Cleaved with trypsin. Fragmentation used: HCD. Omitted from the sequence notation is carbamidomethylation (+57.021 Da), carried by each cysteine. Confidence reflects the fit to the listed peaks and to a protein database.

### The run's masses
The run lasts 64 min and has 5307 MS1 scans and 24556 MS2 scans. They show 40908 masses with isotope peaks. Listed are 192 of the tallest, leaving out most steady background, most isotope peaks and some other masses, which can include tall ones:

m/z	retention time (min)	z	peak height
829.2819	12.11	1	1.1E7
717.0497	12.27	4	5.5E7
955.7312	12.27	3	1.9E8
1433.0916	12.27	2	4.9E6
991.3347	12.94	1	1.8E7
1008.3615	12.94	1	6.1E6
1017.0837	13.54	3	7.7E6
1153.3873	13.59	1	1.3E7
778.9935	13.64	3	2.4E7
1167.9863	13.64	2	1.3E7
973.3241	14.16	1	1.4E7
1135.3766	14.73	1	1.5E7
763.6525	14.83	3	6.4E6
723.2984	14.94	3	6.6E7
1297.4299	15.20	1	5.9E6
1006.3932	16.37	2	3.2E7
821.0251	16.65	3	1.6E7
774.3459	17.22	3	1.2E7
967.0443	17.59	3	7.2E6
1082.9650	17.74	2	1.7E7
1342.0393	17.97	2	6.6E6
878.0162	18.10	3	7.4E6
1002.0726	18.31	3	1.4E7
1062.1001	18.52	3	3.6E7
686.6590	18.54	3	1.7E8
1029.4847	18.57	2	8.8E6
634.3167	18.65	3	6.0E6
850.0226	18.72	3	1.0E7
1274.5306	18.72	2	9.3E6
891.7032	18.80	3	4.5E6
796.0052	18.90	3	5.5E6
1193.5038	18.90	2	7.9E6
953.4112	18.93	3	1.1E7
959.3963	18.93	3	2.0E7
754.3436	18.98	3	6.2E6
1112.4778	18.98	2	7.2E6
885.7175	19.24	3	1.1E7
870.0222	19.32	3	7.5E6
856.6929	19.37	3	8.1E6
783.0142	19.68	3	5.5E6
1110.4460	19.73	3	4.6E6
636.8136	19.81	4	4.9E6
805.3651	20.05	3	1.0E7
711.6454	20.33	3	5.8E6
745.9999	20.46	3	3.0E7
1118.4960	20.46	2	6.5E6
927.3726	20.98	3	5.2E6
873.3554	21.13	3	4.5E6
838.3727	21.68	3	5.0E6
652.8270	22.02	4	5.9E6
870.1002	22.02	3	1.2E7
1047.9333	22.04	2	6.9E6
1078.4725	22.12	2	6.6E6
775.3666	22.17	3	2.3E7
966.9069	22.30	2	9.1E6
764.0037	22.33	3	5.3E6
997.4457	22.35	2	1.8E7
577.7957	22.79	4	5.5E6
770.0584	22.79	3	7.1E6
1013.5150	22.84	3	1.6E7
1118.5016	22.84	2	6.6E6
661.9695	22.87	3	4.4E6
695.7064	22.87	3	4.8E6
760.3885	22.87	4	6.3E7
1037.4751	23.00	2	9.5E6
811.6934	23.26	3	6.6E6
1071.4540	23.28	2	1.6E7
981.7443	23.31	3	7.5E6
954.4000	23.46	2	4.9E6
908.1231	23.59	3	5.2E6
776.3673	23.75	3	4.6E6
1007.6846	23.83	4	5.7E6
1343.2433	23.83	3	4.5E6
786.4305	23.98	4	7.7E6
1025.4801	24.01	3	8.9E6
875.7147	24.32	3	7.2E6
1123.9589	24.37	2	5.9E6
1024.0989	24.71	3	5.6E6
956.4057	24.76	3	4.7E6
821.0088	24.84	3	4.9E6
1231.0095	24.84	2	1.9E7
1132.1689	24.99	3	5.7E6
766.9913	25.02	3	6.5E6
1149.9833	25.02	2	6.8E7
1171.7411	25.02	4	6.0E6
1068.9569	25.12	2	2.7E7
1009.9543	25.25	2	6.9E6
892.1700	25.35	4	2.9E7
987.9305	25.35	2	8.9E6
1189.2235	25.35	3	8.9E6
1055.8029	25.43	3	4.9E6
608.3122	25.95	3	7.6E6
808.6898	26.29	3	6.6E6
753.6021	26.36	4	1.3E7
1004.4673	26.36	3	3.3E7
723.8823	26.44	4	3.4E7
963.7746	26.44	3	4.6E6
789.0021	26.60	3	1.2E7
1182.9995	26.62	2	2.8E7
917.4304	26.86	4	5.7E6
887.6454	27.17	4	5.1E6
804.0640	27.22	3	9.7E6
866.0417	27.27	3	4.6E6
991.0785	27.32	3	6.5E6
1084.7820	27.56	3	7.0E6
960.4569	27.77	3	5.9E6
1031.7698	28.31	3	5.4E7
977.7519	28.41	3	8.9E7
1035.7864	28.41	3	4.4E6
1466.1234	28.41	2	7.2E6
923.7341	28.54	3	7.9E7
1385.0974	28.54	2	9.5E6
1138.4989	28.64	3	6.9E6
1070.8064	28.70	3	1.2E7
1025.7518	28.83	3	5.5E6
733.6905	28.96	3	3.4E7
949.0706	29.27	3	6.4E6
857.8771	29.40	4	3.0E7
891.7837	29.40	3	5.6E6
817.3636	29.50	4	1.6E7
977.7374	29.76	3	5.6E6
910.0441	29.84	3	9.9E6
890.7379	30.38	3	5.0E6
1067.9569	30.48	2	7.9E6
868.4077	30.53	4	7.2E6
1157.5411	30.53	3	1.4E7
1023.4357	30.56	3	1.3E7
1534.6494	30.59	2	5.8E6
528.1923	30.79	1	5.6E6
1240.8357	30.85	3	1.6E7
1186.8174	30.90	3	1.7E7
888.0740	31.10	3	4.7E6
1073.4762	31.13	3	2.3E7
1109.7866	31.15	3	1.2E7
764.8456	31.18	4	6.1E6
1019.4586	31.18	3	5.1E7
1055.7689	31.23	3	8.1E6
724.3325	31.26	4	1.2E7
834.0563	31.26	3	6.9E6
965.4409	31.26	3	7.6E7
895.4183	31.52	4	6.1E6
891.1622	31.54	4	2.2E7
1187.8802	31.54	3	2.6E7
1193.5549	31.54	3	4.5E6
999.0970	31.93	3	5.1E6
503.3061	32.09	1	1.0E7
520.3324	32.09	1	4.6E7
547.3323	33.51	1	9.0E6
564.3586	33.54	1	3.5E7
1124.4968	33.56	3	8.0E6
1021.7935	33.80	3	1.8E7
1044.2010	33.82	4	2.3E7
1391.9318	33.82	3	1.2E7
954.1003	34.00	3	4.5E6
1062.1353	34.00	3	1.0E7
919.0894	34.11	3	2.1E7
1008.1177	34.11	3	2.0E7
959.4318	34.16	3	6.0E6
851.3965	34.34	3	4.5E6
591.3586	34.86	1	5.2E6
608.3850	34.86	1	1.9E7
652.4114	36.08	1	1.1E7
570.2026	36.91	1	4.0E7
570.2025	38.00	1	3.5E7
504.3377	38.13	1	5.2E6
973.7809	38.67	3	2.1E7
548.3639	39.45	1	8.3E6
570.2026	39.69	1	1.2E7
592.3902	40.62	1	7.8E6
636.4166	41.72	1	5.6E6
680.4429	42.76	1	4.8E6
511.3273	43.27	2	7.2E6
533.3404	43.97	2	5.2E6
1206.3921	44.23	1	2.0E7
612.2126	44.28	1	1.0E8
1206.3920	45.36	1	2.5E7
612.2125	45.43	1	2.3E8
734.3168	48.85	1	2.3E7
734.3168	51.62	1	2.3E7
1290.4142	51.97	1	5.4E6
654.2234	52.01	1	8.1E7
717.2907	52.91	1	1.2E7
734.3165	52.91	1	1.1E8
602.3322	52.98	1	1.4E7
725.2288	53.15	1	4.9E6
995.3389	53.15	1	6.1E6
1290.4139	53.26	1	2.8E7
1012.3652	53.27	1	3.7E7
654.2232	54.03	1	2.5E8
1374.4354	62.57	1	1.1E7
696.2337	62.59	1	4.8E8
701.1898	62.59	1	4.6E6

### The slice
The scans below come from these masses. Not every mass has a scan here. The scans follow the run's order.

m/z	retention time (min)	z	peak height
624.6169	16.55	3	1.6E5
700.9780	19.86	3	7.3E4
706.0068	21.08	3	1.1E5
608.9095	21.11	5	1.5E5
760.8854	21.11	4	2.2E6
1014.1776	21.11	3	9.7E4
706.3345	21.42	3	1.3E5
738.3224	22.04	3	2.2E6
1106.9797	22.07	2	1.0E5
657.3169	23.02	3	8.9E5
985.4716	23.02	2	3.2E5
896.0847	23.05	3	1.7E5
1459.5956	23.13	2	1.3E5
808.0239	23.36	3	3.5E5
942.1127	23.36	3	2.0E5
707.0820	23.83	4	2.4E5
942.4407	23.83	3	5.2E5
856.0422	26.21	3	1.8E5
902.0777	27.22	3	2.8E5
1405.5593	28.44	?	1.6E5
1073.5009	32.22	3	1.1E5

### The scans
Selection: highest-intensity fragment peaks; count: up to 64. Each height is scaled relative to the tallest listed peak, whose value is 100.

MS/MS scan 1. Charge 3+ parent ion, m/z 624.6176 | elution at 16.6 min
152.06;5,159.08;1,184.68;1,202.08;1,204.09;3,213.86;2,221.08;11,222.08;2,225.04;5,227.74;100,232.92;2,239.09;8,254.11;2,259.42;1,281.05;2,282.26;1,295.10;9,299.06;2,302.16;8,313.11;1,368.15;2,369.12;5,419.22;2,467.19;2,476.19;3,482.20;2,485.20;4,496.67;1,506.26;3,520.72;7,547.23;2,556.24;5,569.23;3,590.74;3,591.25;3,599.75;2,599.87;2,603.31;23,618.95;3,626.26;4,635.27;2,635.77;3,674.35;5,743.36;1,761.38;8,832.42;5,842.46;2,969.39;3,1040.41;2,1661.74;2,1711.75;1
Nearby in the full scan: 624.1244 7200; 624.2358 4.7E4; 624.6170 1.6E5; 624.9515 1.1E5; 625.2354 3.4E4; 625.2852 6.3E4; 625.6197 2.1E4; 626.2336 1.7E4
First choice: TEHNSPSSEAASAPSSNAK (prob. 0.99)
Ions assigned: [(419.22, "y4"), (506.26, "y5"), (603.31, "y6"), (302.16, "y6²⁺"), (674.35, "y7"), (761.38, "y8"), (832.42, "y9"), (368.15, "b3"), (482.20, "b4"), (569.23, "b5"), (969.39, "b9"), (485.20, "b9²⁺"), (520.72, "b10²⁺"), (556.24, "b11²⁺"), (599.75, "b12²⁺"), (635.27, "b13²⁺"), (476.19, "b9-H2O²⁺"), (547.23, "b11-H2O²⁺"), (590.74, "b12-H2O²⁺"), (626.26, "b13-H2O²⁺"), (618.95, "precursor-NH3³⁺"), (591.25, "b12-H2O²⁺ isotope"), (635.77, "b13²⁺ isotope")]

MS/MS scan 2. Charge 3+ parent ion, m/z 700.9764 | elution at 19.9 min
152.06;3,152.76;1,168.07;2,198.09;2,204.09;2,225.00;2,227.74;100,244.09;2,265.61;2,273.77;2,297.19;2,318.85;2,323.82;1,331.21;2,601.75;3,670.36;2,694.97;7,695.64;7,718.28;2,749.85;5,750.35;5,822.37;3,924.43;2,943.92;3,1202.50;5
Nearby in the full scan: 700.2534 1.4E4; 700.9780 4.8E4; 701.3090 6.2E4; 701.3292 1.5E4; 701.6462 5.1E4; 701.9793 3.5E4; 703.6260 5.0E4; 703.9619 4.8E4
First choice: QSGADGSPAKPDCCGAPNGVR (prob. 0.60)
Ions assigned: [(331.21, "y3"), (670.36, "y7"), (1202.50, "y11"), (601.75, "y11²⁺"), (749.85, "y14²⁺"), (198.09, "b2-H2O"), (694.97, "precursor-H2O³⁺"), (750.35, "y14²⁺ isotope")]

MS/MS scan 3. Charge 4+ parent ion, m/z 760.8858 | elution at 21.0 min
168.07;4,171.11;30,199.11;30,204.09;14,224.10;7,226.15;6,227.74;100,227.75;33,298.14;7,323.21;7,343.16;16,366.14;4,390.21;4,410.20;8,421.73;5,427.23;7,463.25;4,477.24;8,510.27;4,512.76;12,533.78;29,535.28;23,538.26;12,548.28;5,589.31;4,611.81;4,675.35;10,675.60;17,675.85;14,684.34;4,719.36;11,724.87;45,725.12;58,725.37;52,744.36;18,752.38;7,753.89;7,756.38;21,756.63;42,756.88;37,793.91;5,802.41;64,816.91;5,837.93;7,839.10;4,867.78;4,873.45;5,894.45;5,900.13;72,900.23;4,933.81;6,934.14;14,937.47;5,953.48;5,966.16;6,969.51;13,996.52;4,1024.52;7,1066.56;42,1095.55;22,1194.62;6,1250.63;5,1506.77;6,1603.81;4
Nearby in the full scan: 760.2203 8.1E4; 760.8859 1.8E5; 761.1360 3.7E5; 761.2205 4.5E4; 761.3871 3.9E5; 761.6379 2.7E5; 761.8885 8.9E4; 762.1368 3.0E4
First choice: GSPTPSGTRPTAGQAAPPSQQPPKPQEQSR (prob. 0.90)
Ions assigned: [(390.21, "y3"), (744.36, "y6"), (969.51, "y8"), (1066.56, "y9"), (533.78, "y9²⁺"), (1194.62, "y10"), (1506.77, "y13"), (753.89, "y13²⁺"), (1603.81, "y14"), (802.41, "y14²⁺"), (535.28, "y14³⁺"), (837.93, "y15²⁺"), (873.45, "y16²⁺"), (937.47, "y17²⁺"), (867.78, "y25³⁺"), (900.13, "y26³⁺"), (933.81, "y27³⁺"), (966.16, "y28³⁺"), (724.87, "y28⁴⁺"), (343.16, "b4"), (719.36, "b16²⁺"), (589.31, "y10-NH3²⁺"), (224.10, "b3-H2O"), (756.38, "precursor-H2O⁴⁺"), (756.63, "precursor-NH3⁴⁺"), (171.11, "internal PT-CO"), (199.11, "internal PT"), (226.15, "internal PK"), (323.21, "internal PPK"), (410.20, "internal PPSQ"), (538.26, "internal PPSQQ"), (725.12, "y28⁴⁺ isotope"), (725.37, "y28⁴⁺ 2nd isotope"), (756.88, "precursor-NH3⁴⁺ isotope"), (934.14, "y27³⁺ isotope")]

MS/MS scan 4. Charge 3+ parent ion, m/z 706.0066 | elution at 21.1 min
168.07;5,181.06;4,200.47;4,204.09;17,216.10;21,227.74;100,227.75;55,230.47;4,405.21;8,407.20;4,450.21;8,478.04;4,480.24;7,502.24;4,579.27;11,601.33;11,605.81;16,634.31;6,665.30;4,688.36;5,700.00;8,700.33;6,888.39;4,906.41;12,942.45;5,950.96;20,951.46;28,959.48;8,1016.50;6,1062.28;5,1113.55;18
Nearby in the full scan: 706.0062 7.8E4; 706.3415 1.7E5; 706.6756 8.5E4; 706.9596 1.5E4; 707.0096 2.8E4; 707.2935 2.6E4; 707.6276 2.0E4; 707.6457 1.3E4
First choice: SQPNHTPSGPPGPSSSPVSNGK (prob. 0.90)
Ions assigned: [(405.21, "y4"), (601.33, "y6"), (688.36, "y7"), (959.48, "y10"), (480.24, "y10²⁺"), (1016.50, "y11"), (1113.55, "y12"), (605.81, "y13²⁺"), (950.96, "y20²⁺"), (634.31, "y20³⁺"), (216.10, "b2"), (665.30, "b6"), (906.41, "b9"), (502.24, "b10²⁺"), (579.27, "b12²⁺"), (942.45, "y10-NH3"), (888.39, "b9-H2O"), (700.00, "precursor-H2O³⁺"), (700.33, "precursor-NH3³⁺"), (450.21, "internal PNHT"), (951.46, "y20²⁺ isotope")]

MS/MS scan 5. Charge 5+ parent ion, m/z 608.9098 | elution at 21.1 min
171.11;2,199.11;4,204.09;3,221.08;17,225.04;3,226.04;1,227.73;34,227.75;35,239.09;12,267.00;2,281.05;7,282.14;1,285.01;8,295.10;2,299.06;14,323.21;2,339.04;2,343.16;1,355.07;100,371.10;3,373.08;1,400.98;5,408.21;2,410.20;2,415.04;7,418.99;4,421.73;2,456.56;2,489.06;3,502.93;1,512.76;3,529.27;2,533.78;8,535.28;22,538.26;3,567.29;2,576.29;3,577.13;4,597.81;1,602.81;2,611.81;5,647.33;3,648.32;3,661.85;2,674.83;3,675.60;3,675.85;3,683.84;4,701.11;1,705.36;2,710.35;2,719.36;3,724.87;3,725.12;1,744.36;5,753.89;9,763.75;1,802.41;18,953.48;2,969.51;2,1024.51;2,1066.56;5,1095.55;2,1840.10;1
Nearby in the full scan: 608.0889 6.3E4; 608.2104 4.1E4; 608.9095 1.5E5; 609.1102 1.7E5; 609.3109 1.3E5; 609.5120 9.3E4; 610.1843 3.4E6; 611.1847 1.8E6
The same neutral mass as scan 3, at another charge and at about the same time. Shared peaks include that scan's b16²⁺, y6, y8, y9, y9²⁺, y13²⁺, y14²⁺ and y14³⁺.
First choice: GSPTPSGTRPTAGQAAPPSQQPPKPQEQSR (prob. 0.90)
Ions assigned: [(744.36, "y6"), (969.51, "y8"), (1066.56, "y9"), (533.78, "y9²⁺"), (597.81, "y10²⁺"), (661.85, "y11²⁺"), (705.36, "y12²⁺"), (753.89, "y13²⁺"), (502.93, "y13³⁺"), (802.41, "y14²⁺"), (535.28, "y14³⁺"), (343.16, "b4"), (648.32, "b14²⁺"), (683.84, "b15²⁺"), (719.36, "b16²⁺"), (674.83, "b15-H2O²⁺"), (710.35, "b16-H2O²⁺"), (282.14, "internal PPS"), (323.21, "internal PPK"), (410.20, "internal PPSQ"), (538.26, "internal PPSQQ")]

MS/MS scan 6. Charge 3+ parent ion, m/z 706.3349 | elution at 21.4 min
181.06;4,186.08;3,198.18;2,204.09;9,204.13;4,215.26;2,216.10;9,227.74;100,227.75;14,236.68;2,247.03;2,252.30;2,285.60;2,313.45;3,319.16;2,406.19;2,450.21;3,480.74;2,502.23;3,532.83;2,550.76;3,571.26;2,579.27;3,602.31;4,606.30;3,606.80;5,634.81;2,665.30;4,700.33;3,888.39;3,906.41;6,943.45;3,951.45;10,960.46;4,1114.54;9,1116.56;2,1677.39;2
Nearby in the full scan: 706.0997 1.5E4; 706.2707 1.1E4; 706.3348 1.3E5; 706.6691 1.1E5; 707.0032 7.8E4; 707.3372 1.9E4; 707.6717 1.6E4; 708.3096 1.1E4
Against scan 4, this peptide measures about 0.98 Da heavier. Recurring here: scan 4's b2, b6, b9, b10²⁺ and b12²⁺. Moved by the same mass, divided by the ion's charge: that scan's y4 to 406.19, y6 to 602.31, y10 to 960.46, y10²⁺ to 480.74, y12 to 1114.54.
First choice: SQPNHTPSGPPGPSSSPVSN[Deamidated]GK (prob. 0.99)
Ions assigned: [(204.13, "y2"), (319.16, "y3"), (406.19, "y4"), (602.31, "y6"), (960.46, "y10"), (480.74, "y10²⁺"), (1114.54, "y12"), (606.30, "y13²⁺"), (634.81, "y14²⁺"), (951.45, "y20²⁺"), (216.10, "b2"), (665.30, "b6"), (906.41, "b9"), (502.23, "b10²⁺"), (550.76, "b11²⁺"), (579.27, "b12²⁺"), (888.39, "b9-H2O"), (700.33, "precursor-H2O³⁺"), (450.21, "internal PNHT")]

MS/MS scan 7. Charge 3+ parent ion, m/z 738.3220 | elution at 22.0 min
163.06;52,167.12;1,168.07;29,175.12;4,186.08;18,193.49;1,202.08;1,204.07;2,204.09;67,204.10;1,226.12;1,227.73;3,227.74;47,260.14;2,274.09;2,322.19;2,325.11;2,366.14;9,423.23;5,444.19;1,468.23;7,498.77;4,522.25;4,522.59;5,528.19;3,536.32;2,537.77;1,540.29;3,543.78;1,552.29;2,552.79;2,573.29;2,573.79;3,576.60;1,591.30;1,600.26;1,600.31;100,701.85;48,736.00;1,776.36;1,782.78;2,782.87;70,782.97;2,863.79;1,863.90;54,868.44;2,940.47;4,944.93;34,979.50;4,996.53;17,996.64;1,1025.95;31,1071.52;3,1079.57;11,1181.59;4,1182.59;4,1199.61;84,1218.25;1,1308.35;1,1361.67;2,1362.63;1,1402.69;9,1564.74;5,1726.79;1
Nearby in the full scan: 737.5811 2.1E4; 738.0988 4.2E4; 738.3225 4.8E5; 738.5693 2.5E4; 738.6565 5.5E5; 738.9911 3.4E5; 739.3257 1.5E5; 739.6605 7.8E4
First choice: KMSN[Glycan:HexNAc2Hex5]ITFR (prob. 0.90)
Ions assigned: [(175.12, "y1"), (322.19, "y2"), (423.23, "y3"), (536.32, "y4"), (868.44, "y7"), (260.14, "b2"), (444.19, "b4-NH3"), (168.07, "HexNAc-2H2O"), (186.08, "HexNAc-H2O"), (204.09, "HexNAc"), (366.14, "HexHexNAc"), (468.23, "Y2³⁺"), (498.77, "Y0²⁺"), (522.25, "Y3³⁺"), (528.19, "Hex2HexNAc"), (600.31, "Y1²⁺"), (701.85, "Y2²⁺"), (782.87, "Y3²⁺"), (863.90, "Y4²⁺"), (944.93, "Y5²⁺"), (996.53, "Y0"), (1199.61, "Y1"), (1402.69, "Y2"), (1564.74, "Y3"), (1726.79, "Y4"), (202.08, "internal SN"), (522.59, "Y3³⁺ isotope")]

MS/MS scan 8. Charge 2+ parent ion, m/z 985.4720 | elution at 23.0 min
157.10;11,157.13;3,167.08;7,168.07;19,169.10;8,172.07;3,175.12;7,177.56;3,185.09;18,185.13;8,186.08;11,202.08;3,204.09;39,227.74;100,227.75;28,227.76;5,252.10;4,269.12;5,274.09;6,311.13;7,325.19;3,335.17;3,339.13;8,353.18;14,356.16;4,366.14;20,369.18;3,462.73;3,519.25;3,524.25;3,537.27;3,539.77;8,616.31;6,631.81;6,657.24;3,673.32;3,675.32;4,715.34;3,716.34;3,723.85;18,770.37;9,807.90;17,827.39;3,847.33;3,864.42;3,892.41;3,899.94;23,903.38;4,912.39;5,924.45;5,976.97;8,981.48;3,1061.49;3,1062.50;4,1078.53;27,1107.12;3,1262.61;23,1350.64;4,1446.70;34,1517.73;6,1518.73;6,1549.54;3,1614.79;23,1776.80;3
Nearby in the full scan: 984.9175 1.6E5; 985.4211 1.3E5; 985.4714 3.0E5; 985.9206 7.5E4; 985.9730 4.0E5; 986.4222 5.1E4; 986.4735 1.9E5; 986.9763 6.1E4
First choice: GNPSPAPSPSPGPGPGPGASER (prob. 0.99)
Ions assigned: [(175.12, "y1"), (519.25, "y5"), (616.31, "y6"), (673.32, "y7"), (770.37, "y8"), (827.39, "y9"), (924.45, "y10"), (981.48, "y11"), (1078.53, "y12"), (539.77, "y12²⁺"), (1262.61, "y14"), (631.81, "y14²⁺"), (675.32, "y15²⁺"), (1446.70, "y16"), (723.85, "y16²⁺"), (1517.73, "y17"), (1614.79, "y18"), (807.90, "y18²⁺"), (899.94, "y20²⁺"), (172.07, "b2"), (269.12, "b3"), (356.16, "b4"), (524.25, "b6"), (892.41, "b10"), (1061.49, "y12-NH3"), (715.34, "y16-NH3²⁺"), (252.10, "b3-NH3"), (339.13, "b4-NH3"), (864.42, "a10"), (976.97, "precursor-NH3²⁺"), (157.10, "internal PS-CO"), (167.08, "internal PS-H2O"), (169.10, "internal PA"), (185.09, "internal PS"), (353.18, "internal PSPA"), (369.18, "internal PSPS"), (537.27, "internal PSPAPS"), (1518.73, "y17 isotope")]

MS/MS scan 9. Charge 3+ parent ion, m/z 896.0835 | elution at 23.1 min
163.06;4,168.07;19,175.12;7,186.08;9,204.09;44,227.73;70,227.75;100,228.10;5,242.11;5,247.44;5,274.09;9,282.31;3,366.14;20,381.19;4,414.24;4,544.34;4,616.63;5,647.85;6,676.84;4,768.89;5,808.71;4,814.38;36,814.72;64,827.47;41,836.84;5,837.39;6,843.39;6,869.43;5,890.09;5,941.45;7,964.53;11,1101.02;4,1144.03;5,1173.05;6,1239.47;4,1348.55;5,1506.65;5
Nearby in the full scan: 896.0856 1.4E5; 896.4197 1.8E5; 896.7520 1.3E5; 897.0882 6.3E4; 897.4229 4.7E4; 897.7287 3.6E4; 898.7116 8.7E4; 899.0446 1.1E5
First choice: ASSPGSGSSSGSNSGGAGSGSVHPGGTAGVLR (prob. 0.90)
Ions assigned: [(175.12, "y1"), (827.47, "y9"), (414.24, "y9²⁺"), (964.53, "y10"), (647.85, "y14²⁺"), (768.89, "y18²⁺"), (869.43, "y20²⁺"), (941.45, "y22²⁺"), (1144.03, "y27²⁺"), (814.38, "y29³⁺"), (843.39, "y30³⁺"), (228.10, "b3-H2O"), (890.09, "precursor-H2O³⁺"), (814.72, "y29³⁺ isotope")]

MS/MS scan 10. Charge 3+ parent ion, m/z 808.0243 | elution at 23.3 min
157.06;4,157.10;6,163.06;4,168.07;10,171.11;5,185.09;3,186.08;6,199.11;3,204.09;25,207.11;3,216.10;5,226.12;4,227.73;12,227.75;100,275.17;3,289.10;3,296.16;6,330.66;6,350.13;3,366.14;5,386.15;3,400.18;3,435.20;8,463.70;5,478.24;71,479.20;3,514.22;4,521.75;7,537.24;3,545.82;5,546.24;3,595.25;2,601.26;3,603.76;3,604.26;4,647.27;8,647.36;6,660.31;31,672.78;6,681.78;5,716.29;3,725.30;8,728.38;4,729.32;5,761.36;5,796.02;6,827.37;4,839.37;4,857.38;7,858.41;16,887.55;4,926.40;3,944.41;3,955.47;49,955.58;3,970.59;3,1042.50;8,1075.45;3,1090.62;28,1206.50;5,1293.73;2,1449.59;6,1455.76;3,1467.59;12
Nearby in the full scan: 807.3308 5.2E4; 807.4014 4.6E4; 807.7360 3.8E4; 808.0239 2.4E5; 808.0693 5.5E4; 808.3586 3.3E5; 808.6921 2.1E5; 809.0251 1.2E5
First choice: SPSQNSQQSFDSSSPPTPQCQK (prob. 0.99)
Ions assigned: [(275.17, "y2"), (435.20, "y3"), (660.31, "y5"), (330.66, "y5²⁺"), (761.36, "y6"), (858.41, "y7"), (955.47, "y8"), (478.24, "y8²⁺"), (1042.50, "y9"), (521.75, "y9²⁺"), (185.09, "b2"), (400.18, "b4"), (514.22, "b5"), (601.26, "b6"), (729.32, "b7"), (857.38, "b8"), (944.41, "b9"), (1206.50, "b11"), (1467.59, "b14"), (546.24, "y4-NH3"), (839.37, "b8-H2O"), (926.40, "b9-H2O"), (1449.59, "b14-H2O"), (157.10, "a2"), (171.11, "internal PT-CO"), (199.11, "internal PT"), (216.10, "internal SQ"), (226.12, "internal PQ"), (289.10, "internal QC"), (296.16, "internal PPT"), (350.13, "internal SFD"), (386.15, "internal PQC")]

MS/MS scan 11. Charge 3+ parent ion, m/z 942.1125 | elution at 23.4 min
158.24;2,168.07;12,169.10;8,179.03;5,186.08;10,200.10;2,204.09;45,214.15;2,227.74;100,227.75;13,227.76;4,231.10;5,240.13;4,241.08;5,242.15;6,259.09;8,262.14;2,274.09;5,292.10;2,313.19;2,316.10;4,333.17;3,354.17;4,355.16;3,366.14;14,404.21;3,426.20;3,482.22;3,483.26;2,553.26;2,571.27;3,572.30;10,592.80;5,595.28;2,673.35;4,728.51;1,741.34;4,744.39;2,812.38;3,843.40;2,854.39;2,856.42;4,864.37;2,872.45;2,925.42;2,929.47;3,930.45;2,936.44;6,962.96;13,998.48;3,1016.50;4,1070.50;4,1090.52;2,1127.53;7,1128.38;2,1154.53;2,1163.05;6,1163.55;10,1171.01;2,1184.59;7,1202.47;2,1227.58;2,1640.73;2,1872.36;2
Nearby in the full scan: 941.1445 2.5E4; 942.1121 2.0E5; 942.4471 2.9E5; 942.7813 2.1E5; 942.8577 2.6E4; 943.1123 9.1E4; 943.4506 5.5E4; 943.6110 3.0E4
First choice: EELQANGSAPAADKEEPASGGAATPAAADK (prob. 0.99)
Ions assigned: [(262.14, "y2"), (333.17, "y3"), (404.21, "y4"), (572.30, "y6"), (673.35, "y7"), (744.39, "y8"), (872.45, "y10"), (929.47, "y11"), (1016.50, "y12"), (1184.59, "y14"), (592.80, "y14²⁺"), (843.40, "y18²⁺"), (962.96, "y21²⁺"), (998.48, "y22²⁺"), (1070.50, "y24²⁺"), (1127.53, "y25²⁺"), (1163.05, "y26²⁺"), (259.09, "b2"), (571.27, "b5"), (1640.73, "b16"), (1154.53, "y26-NH3²⁺"), (241.08, "b2-H2O"), (354.17, "b3-H2O"), (482.22, "b4-H2O"), (553.26, "b5-H2O"), (231.10, "a2"), (936.44, "precursor-NH3³⁺"), (200.10, "internal GAA"), (240.13, "internal APA"), (313.19, "internal LQA"), (355.16, "internal PAAD"), (426.20, "internal PAAAD"), (483.26, "internal PAADK"), (1163.55, "y26²⁺ isotope")]

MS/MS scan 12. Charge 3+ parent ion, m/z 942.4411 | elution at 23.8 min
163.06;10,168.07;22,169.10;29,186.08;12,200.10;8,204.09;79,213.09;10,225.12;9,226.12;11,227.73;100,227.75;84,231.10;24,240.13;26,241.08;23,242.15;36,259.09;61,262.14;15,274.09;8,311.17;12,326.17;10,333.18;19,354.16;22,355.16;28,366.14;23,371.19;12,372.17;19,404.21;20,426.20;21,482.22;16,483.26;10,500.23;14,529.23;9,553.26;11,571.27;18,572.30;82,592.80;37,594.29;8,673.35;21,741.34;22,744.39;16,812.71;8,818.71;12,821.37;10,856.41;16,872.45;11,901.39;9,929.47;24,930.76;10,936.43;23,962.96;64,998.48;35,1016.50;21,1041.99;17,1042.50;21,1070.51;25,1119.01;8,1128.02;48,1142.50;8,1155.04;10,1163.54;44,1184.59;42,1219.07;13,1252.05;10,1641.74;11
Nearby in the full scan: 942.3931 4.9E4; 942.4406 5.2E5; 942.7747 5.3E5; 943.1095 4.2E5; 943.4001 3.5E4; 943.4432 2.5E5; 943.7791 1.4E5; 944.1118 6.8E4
Compared with scan 11, the neutral mass is about 0.99 Da heavier. Recurring here: scan 11's y10, y11, y12, y14, y14²⁺, y21²⁺, y22²⁺ and y24²⁺. Moved by the same mass, divided by the ion's charge: that scan's b16 to 1641.74, y25²⁺ to 1128.02, y26²⁺ to 1163.54.
First choice: EELQAN[Deamidated]GSAPAADKEEPASGGAATPAAADK (prob. 0.99)
Ions assigned: [(262.14, "y2"), (333.18, "y3"), (404.21, "y4"), (572.30, "y6"), (673.35, "y7"), (744.39, "y8"), (872.45, "y10"), (929.47, "y11"), (1016.50, "y12"), (1184.59, "y14"), (592.80, "y14²⁺"), (962.96, "y21²⁺"), (998.48, "y22²⁺"), (1070.51, "y24²⁺"), (1128.02, "y25²⁺"), (1163.54, "y26²⁺"), (818.71, "y27³⁺"), (856.41, "y28³⁺"), (259.09, "b2"), (372.17, "b3"), (500.23, "b4"), (571.27, "b5"), (901.39, "b9"), (1641.74, "b16"), (821.37, "b16²⁺"), (1155.04, "y26-NH3²⁺"), (241.08, "b2-H2O"), (354.16, "b3-H2O"), (482.22, "b4-H2O"), (553.26, "b5-H2O"), (231.10, "a2"), (936.43, "precursor-H2O³⁺"), (169.10, "internal AP"), (200.10, "internal QA"), (240.13, "internal APA"), (242.15, "internal LQ"), (311.17, "internal APAA"), (355.16, "internal PAAD"), (371.19, "internal ELQ"), (426.20, "internal PAAAD"), (483.26, "internal PAADK")]

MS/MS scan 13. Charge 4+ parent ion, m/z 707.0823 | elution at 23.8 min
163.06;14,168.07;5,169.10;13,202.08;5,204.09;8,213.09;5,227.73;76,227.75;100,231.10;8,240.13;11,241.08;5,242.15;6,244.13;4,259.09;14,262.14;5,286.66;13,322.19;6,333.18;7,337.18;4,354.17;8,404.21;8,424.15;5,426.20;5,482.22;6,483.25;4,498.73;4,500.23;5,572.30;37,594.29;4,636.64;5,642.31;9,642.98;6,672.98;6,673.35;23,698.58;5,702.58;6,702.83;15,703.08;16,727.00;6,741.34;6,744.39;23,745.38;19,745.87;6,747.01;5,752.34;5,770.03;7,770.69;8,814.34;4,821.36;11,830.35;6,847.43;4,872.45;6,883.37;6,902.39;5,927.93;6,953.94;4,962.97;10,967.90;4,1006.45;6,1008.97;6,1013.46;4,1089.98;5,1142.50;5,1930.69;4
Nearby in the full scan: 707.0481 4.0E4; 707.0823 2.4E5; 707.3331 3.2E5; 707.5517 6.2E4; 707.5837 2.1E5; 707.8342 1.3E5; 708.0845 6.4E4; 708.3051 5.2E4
The same neutral mass as scan 12, in a different charge state and at about the same time. Shared peaks include that scan's y2, y3, y4, y6, y7, y8, y10 and y21²⁺.
First choice: EELQAN[Deamidated]GSAPAADKEEPASGGAATPAAADK (prob. 0.85)
Ions assigned: [(262.14, "y2"), (333.18, "y3"), (404.21, "y4"), (572.30, "y6"), (286.66, "y6²⁺"), (673.35, "y7"), (337.18, "y7²⁺"), (744.39, "y8"), (872.45, "y10"), (962.97, "y21²⁺"), (642.31, "y21³⁺"), (259.09, "b2"), (500.23, "b4"), (830.35, "b8"), (821.36, "b16²⁺"), (244.13, "y2-H2O"), (241.08, "b2-H2O"), (354.17, "b3-H2O"), (482.22, "b4-H2O"), (883.37, "b9-H2O"), (231.10, "a2"), (702.58, "precursor-H2O⁴⁺"), (702.83, "precursor-NH3⁴⁺"), (202.08, "internal SGG"), (240.13, "internal APA"), (426.20, "internal PAAAD"), (483.25, "internal PAADK"), (703.08, "precursor-NH3⁴⁺ isotope")]

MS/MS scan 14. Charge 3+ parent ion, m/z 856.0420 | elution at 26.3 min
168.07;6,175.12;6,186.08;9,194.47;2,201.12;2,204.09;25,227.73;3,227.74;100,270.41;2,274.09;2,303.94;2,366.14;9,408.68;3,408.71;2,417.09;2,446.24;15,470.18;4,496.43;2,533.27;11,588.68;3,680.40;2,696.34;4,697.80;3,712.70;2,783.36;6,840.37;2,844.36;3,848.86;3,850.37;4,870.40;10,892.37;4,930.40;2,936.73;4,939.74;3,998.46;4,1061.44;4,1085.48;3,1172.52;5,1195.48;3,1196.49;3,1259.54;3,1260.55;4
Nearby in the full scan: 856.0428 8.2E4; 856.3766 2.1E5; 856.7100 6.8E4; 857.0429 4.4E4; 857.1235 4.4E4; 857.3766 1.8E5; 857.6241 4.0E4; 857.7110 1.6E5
First choice: SNMHFTSSSTGGLSSSQSSYSPSSR (prob. 0.99)
Ions assigned: [(175.12, "y1"), (446.24, "y4"), (533.27, "y5"), (696.34, "y6"), (783.36, "y7"), (870.40, "y8"), (998.46, "y9"), (1085.48, "y10"), (1172.52, "y11"), (1259.54, "y12"), (470.18, "b4"), (892.37, "b8"), (697.80, "b14²⁺"), (848.86, "b17²⁺"), (1196.49, "b24²⁺"), (850.37, "precursor-NH3³⁺"), (1260.55, "y12 isotope")]

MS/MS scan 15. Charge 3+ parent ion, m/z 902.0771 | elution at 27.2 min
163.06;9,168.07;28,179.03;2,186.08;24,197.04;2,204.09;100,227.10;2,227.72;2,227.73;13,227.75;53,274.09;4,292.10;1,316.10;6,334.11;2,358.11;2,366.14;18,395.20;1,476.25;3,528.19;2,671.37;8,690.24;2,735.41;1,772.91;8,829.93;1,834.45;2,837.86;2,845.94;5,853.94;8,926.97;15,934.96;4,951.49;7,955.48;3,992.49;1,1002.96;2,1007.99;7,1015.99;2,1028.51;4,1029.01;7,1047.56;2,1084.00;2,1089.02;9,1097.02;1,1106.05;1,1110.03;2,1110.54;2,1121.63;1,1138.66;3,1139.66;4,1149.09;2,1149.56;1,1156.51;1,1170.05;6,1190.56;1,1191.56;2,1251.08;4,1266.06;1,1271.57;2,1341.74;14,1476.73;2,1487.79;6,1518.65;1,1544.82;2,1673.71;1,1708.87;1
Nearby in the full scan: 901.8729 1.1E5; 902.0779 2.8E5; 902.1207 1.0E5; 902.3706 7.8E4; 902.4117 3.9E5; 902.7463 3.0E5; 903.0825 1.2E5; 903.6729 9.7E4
First choice: GVTHLNISGLK with an N-glycan of about 1566 Da, composition not settled (prob. 0.90)
Ions assigned: [(395.20, "b4"), (735.41, "b7"), (168.07, "HexNAc-2H2O"), (186.08, "HexNAc-H2O"), (204.09, "HexNAc"), (366.14, "HexHexNAc"), (528.19, "Hex2HexNAc"), (671.37, "Y1²⁺"), (772.91, "Y2²⁺"), (845.94, "Y2+Fuc²⁺"), (853.94, "Y3²⁺"), (934.96, "Y4²⁺"), (1015.99, "Y5²⁺"), (1138.66, "Y0"), (1341.74, "Y1"), (1487.79, "Y1+Fuc"), (1544.82, "Y2"), (1139.66, "Y0 isotope")]

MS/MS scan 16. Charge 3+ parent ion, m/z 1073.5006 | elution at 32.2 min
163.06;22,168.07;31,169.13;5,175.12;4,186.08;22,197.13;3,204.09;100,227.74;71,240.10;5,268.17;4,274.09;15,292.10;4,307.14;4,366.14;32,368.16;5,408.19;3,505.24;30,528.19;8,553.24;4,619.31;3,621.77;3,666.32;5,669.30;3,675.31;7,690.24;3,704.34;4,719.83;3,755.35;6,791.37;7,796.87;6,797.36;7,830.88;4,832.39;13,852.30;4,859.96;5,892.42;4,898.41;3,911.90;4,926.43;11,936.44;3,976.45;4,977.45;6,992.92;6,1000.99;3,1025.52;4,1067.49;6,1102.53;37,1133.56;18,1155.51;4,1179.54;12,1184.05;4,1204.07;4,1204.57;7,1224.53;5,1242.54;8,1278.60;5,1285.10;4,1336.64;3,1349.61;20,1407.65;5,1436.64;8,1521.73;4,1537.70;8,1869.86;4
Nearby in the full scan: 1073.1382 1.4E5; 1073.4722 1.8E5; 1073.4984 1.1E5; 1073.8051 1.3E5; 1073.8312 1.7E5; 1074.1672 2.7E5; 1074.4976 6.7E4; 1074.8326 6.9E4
First choice: CPSPNLQTQESPVATATSPTSSWSAQPTCK (prob. 0.90)
Ions assigned: [(307.14, "y2"), (408.19, "y3"), (505.24, "y4"), (704.34, "y6"), (791.37, "y7"), (977.45, "y8"), (1349.61, "y12"), (675.31, "y12²⁺"), (1436.64, "y13"), (1537.70, "y14"), (669.30, "b6"), (797.36, "b7"), (898.41, "b8"), (1155.51, "b10"), (1242.54, "b11"), (1869.86, "b18"), (1224.53, "b11-H2O"), (1067.49, "precursor-H2O³⁺"), (268.17, "internal PVA")]

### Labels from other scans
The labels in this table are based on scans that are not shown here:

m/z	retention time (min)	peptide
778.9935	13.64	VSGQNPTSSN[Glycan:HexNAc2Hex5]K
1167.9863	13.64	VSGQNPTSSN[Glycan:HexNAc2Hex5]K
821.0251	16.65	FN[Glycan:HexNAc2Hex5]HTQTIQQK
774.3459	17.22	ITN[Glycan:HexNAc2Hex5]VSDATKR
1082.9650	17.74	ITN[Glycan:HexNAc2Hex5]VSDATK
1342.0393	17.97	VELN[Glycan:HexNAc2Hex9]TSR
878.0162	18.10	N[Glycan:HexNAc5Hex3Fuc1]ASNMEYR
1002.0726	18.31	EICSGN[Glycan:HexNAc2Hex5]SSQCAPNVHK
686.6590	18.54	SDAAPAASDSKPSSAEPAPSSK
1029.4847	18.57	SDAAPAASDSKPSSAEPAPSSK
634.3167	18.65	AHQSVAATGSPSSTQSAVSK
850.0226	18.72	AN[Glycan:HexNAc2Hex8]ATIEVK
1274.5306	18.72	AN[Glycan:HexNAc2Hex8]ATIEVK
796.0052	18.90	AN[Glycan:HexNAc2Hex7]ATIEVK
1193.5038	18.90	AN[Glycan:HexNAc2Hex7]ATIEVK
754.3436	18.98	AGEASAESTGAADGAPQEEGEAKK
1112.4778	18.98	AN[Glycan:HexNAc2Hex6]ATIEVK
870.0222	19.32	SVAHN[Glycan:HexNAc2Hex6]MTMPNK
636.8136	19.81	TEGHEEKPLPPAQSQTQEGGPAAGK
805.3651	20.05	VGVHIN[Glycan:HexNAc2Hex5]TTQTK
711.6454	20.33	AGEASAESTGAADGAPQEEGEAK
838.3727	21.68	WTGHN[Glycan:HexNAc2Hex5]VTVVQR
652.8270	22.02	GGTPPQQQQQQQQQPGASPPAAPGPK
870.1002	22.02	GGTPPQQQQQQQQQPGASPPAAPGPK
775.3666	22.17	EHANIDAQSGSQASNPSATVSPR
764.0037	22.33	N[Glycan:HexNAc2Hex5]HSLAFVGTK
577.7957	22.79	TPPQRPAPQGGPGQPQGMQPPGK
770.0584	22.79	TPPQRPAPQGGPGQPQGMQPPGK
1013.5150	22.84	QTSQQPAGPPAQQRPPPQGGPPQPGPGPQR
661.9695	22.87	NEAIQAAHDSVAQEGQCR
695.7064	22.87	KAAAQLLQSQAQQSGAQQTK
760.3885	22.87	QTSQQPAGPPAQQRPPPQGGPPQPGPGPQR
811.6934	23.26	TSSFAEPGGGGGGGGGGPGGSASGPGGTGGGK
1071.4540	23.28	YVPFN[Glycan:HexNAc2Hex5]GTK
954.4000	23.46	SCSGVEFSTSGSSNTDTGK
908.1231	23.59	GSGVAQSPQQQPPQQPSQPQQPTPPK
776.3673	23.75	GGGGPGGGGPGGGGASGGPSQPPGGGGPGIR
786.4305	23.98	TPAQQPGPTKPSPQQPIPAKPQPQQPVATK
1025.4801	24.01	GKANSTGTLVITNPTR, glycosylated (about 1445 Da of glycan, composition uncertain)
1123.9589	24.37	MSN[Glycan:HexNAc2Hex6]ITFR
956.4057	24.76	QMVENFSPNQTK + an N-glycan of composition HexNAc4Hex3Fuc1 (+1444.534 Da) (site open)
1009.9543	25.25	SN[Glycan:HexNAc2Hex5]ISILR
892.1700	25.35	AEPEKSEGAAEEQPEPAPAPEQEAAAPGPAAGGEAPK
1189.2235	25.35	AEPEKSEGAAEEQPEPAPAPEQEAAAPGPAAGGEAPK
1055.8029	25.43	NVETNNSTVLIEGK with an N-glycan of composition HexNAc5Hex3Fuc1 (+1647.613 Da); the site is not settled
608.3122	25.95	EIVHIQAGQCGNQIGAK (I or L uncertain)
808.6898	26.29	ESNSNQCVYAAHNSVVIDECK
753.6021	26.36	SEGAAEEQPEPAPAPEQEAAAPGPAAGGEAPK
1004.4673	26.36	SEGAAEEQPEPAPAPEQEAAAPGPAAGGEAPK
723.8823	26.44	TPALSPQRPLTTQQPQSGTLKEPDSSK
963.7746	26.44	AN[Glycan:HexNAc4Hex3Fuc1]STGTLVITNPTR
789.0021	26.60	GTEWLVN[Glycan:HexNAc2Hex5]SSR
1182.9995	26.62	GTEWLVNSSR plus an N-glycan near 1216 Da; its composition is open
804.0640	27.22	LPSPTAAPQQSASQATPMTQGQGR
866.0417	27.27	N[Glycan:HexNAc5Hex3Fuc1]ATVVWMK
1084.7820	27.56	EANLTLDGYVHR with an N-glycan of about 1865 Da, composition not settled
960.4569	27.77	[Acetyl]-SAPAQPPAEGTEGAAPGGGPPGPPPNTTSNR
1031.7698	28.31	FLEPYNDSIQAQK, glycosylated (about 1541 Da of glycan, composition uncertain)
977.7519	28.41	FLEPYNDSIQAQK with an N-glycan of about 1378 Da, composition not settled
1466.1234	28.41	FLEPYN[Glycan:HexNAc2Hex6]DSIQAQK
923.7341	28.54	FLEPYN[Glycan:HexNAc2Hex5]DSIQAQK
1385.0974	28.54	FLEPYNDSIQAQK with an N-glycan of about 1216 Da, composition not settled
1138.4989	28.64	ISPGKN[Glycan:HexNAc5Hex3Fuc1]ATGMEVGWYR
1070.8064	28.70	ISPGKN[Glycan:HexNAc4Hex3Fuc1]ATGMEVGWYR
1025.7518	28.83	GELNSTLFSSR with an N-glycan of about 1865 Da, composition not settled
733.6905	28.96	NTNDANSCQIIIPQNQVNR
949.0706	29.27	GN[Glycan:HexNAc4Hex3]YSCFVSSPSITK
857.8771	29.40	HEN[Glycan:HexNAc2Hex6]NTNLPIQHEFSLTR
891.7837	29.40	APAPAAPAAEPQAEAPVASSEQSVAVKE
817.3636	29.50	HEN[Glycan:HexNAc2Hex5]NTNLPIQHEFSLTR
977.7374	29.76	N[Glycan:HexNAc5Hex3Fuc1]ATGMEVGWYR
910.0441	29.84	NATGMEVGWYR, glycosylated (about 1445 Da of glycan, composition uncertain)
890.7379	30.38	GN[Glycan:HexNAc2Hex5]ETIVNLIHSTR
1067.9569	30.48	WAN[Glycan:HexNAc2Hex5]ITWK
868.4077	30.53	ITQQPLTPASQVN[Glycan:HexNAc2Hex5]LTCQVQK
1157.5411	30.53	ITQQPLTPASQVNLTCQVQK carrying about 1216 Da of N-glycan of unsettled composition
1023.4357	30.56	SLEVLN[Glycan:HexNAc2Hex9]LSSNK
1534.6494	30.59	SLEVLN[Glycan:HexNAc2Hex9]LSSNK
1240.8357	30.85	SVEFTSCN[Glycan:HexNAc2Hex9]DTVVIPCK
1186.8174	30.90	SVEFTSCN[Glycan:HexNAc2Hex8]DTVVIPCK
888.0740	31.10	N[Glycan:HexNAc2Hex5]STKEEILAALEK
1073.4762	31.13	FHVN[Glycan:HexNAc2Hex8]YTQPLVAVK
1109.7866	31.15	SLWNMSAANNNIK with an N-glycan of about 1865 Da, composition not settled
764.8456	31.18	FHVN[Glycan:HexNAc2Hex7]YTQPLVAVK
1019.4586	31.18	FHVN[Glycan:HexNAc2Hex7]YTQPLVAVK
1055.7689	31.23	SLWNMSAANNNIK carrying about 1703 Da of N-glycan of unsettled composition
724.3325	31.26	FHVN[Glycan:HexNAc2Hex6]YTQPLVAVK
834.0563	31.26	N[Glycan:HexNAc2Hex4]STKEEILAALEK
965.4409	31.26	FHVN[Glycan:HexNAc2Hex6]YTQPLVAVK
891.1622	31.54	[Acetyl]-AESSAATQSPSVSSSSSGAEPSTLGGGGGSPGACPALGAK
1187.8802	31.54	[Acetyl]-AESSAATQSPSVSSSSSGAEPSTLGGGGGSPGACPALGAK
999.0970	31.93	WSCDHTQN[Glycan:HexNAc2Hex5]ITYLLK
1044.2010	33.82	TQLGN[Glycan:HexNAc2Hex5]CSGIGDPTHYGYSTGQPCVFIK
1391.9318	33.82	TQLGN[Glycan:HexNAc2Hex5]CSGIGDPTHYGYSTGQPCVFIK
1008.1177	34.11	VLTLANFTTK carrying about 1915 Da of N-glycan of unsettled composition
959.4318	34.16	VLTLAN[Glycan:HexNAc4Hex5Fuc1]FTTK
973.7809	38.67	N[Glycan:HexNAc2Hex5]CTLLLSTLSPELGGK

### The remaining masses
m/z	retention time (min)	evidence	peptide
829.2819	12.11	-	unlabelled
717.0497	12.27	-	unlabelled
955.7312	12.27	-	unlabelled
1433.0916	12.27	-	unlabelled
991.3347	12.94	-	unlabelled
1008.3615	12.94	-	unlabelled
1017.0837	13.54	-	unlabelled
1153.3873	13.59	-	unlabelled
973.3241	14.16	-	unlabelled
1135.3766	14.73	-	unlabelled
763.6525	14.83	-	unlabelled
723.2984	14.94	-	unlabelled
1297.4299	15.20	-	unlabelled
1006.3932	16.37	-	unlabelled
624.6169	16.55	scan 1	TEHNSPSSEAASAPSSNAK
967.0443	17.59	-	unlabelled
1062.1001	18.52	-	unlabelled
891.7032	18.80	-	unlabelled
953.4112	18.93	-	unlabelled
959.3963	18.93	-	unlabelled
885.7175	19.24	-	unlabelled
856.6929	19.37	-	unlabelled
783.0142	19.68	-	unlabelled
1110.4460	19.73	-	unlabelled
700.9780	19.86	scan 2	QSGADGSPAKPDCCGAPNGVR (uncertain)
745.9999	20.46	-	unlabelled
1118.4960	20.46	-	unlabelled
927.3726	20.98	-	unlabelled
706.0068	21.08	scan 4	SQPNHTPSGPPGPSSSPVSNGK
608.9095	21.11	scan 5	GSPTPSGTRPTAGQAAPPSQQPPKPQEQSR
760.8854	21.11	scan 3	GSPTPSGTRPTAGQAAPPSQQPPKPQEQSR
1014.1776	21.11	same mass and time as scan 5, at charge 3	GSPTPSGTRPTAGQAAPPSQQPPKPQEQSR
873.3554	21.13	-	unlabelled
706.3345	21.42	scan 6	SQPNHTPSGPPGPSSSPVSN[Deamidated]GK
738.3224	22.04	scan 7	KMSN[Glycan:HexNAc2Hex5]ITFR
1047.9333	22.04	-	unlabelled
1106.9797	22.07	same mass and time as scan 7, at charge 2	KMSN[Glycan:HexNAc2Hex5]ITFR
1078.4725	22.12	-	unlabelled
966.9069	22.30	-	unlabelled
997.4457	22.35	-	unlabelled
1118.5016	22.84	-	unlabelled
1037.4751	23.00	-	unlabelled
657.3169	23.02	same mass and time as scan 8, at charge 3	GNPSPAPSPSPGPGPGPGASER
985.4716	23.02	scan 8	GNPSPAPSPSPGPGPGPGASER
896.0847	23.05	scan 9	ASSPGSGSSSGSNSGGAGSGSVHPGGTAGVLR
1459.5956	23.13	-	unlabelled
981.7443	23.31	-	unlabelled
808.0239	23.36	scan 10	SPSQNSQQSFDSSSPPTPQCQK
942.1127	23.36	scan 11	EELQANGSAPAADKEEPASGGAATPAAADK
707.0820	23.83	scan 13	EELQAN[Deamidated]GSAPAADKEEPASGGAATPAAADK
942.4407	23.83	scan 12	EELQAN[Deamidated]GSAPAADKEEPASGGAATPAAADK
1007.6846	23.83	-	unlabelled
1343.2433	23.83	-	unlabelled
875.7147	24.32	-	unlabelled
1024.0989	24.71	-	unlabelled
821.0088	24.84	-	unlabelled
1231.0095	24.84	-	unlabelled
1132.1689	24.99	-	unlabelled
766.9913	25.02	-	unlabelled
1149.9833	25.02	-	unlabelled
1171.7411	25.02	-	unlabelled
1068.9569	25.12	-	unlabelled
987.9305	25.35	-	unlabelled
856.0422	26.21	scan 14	SNMHFTSSSTGGLSSSQSSYSPSSR
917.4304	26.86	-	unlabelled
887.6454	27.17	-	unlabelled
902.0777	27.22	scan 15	GVTHLNISGLK with an N-glycan of about 1566 Da, composition not settled
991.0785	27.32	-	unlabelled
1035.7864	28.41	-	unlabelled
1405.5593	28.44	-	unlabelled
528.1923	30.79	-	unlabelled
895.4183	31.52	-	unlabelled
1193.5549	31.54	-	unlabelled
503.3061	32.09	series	likely a PEG-type polymer or detergent, one of a series 44.026 Da apart in neutral mass
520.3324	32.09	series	likely a PEG-type polymer or detergent, one of a series 44.026 Da apart in neutral mass
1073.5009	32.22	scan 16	CPSPNLQTQESPVATATSPTSSWSAQPTCK
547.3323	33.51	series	likely a PEG-type polymer or detergent, one of a series 44.026 Da apart in neutral mass
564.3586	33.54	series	likely a PEG-type polymer or detergent, one of a series 44.026 Da apart in neutral mass
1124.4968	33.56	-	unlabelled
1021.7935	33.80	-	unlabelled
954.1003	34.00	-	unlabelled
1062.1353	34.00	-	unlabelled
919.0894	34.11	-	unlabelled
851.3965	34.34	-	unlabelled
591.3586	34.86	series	likely a PEG-type polymer or detergent, one of a series 44.026 Da apart in neutral mass
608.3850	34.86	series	likely a PEG-type polymer or detergent, one of a series 44.026 Da apart in neutral mass
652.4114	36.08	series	likely a PEG-type polymer or detergent, one of a series 44.026 Da apart in neutral mass
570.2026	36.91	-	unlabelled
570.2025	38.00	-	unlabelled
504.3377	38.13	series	likely a PEG-type polymer or detergent, one of a series 44.026 Da apart in neutral mass
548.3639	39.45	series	likely a PEG-type polymer or detergent, one of a series 44.026 Da apart in neutral mass
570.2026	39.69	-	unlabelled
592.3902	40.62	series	likely a PEG-type polymer or detergent, one of a series 44.026 Da apart in neutral mass
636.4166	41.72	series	likely a PEG-type polymer or detergent, one of a series 44.026 Da apart in neutral mass
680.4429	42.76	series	likely a PEG-type polymer or detergent, one of a series 44.026 Da apart in neutral mass
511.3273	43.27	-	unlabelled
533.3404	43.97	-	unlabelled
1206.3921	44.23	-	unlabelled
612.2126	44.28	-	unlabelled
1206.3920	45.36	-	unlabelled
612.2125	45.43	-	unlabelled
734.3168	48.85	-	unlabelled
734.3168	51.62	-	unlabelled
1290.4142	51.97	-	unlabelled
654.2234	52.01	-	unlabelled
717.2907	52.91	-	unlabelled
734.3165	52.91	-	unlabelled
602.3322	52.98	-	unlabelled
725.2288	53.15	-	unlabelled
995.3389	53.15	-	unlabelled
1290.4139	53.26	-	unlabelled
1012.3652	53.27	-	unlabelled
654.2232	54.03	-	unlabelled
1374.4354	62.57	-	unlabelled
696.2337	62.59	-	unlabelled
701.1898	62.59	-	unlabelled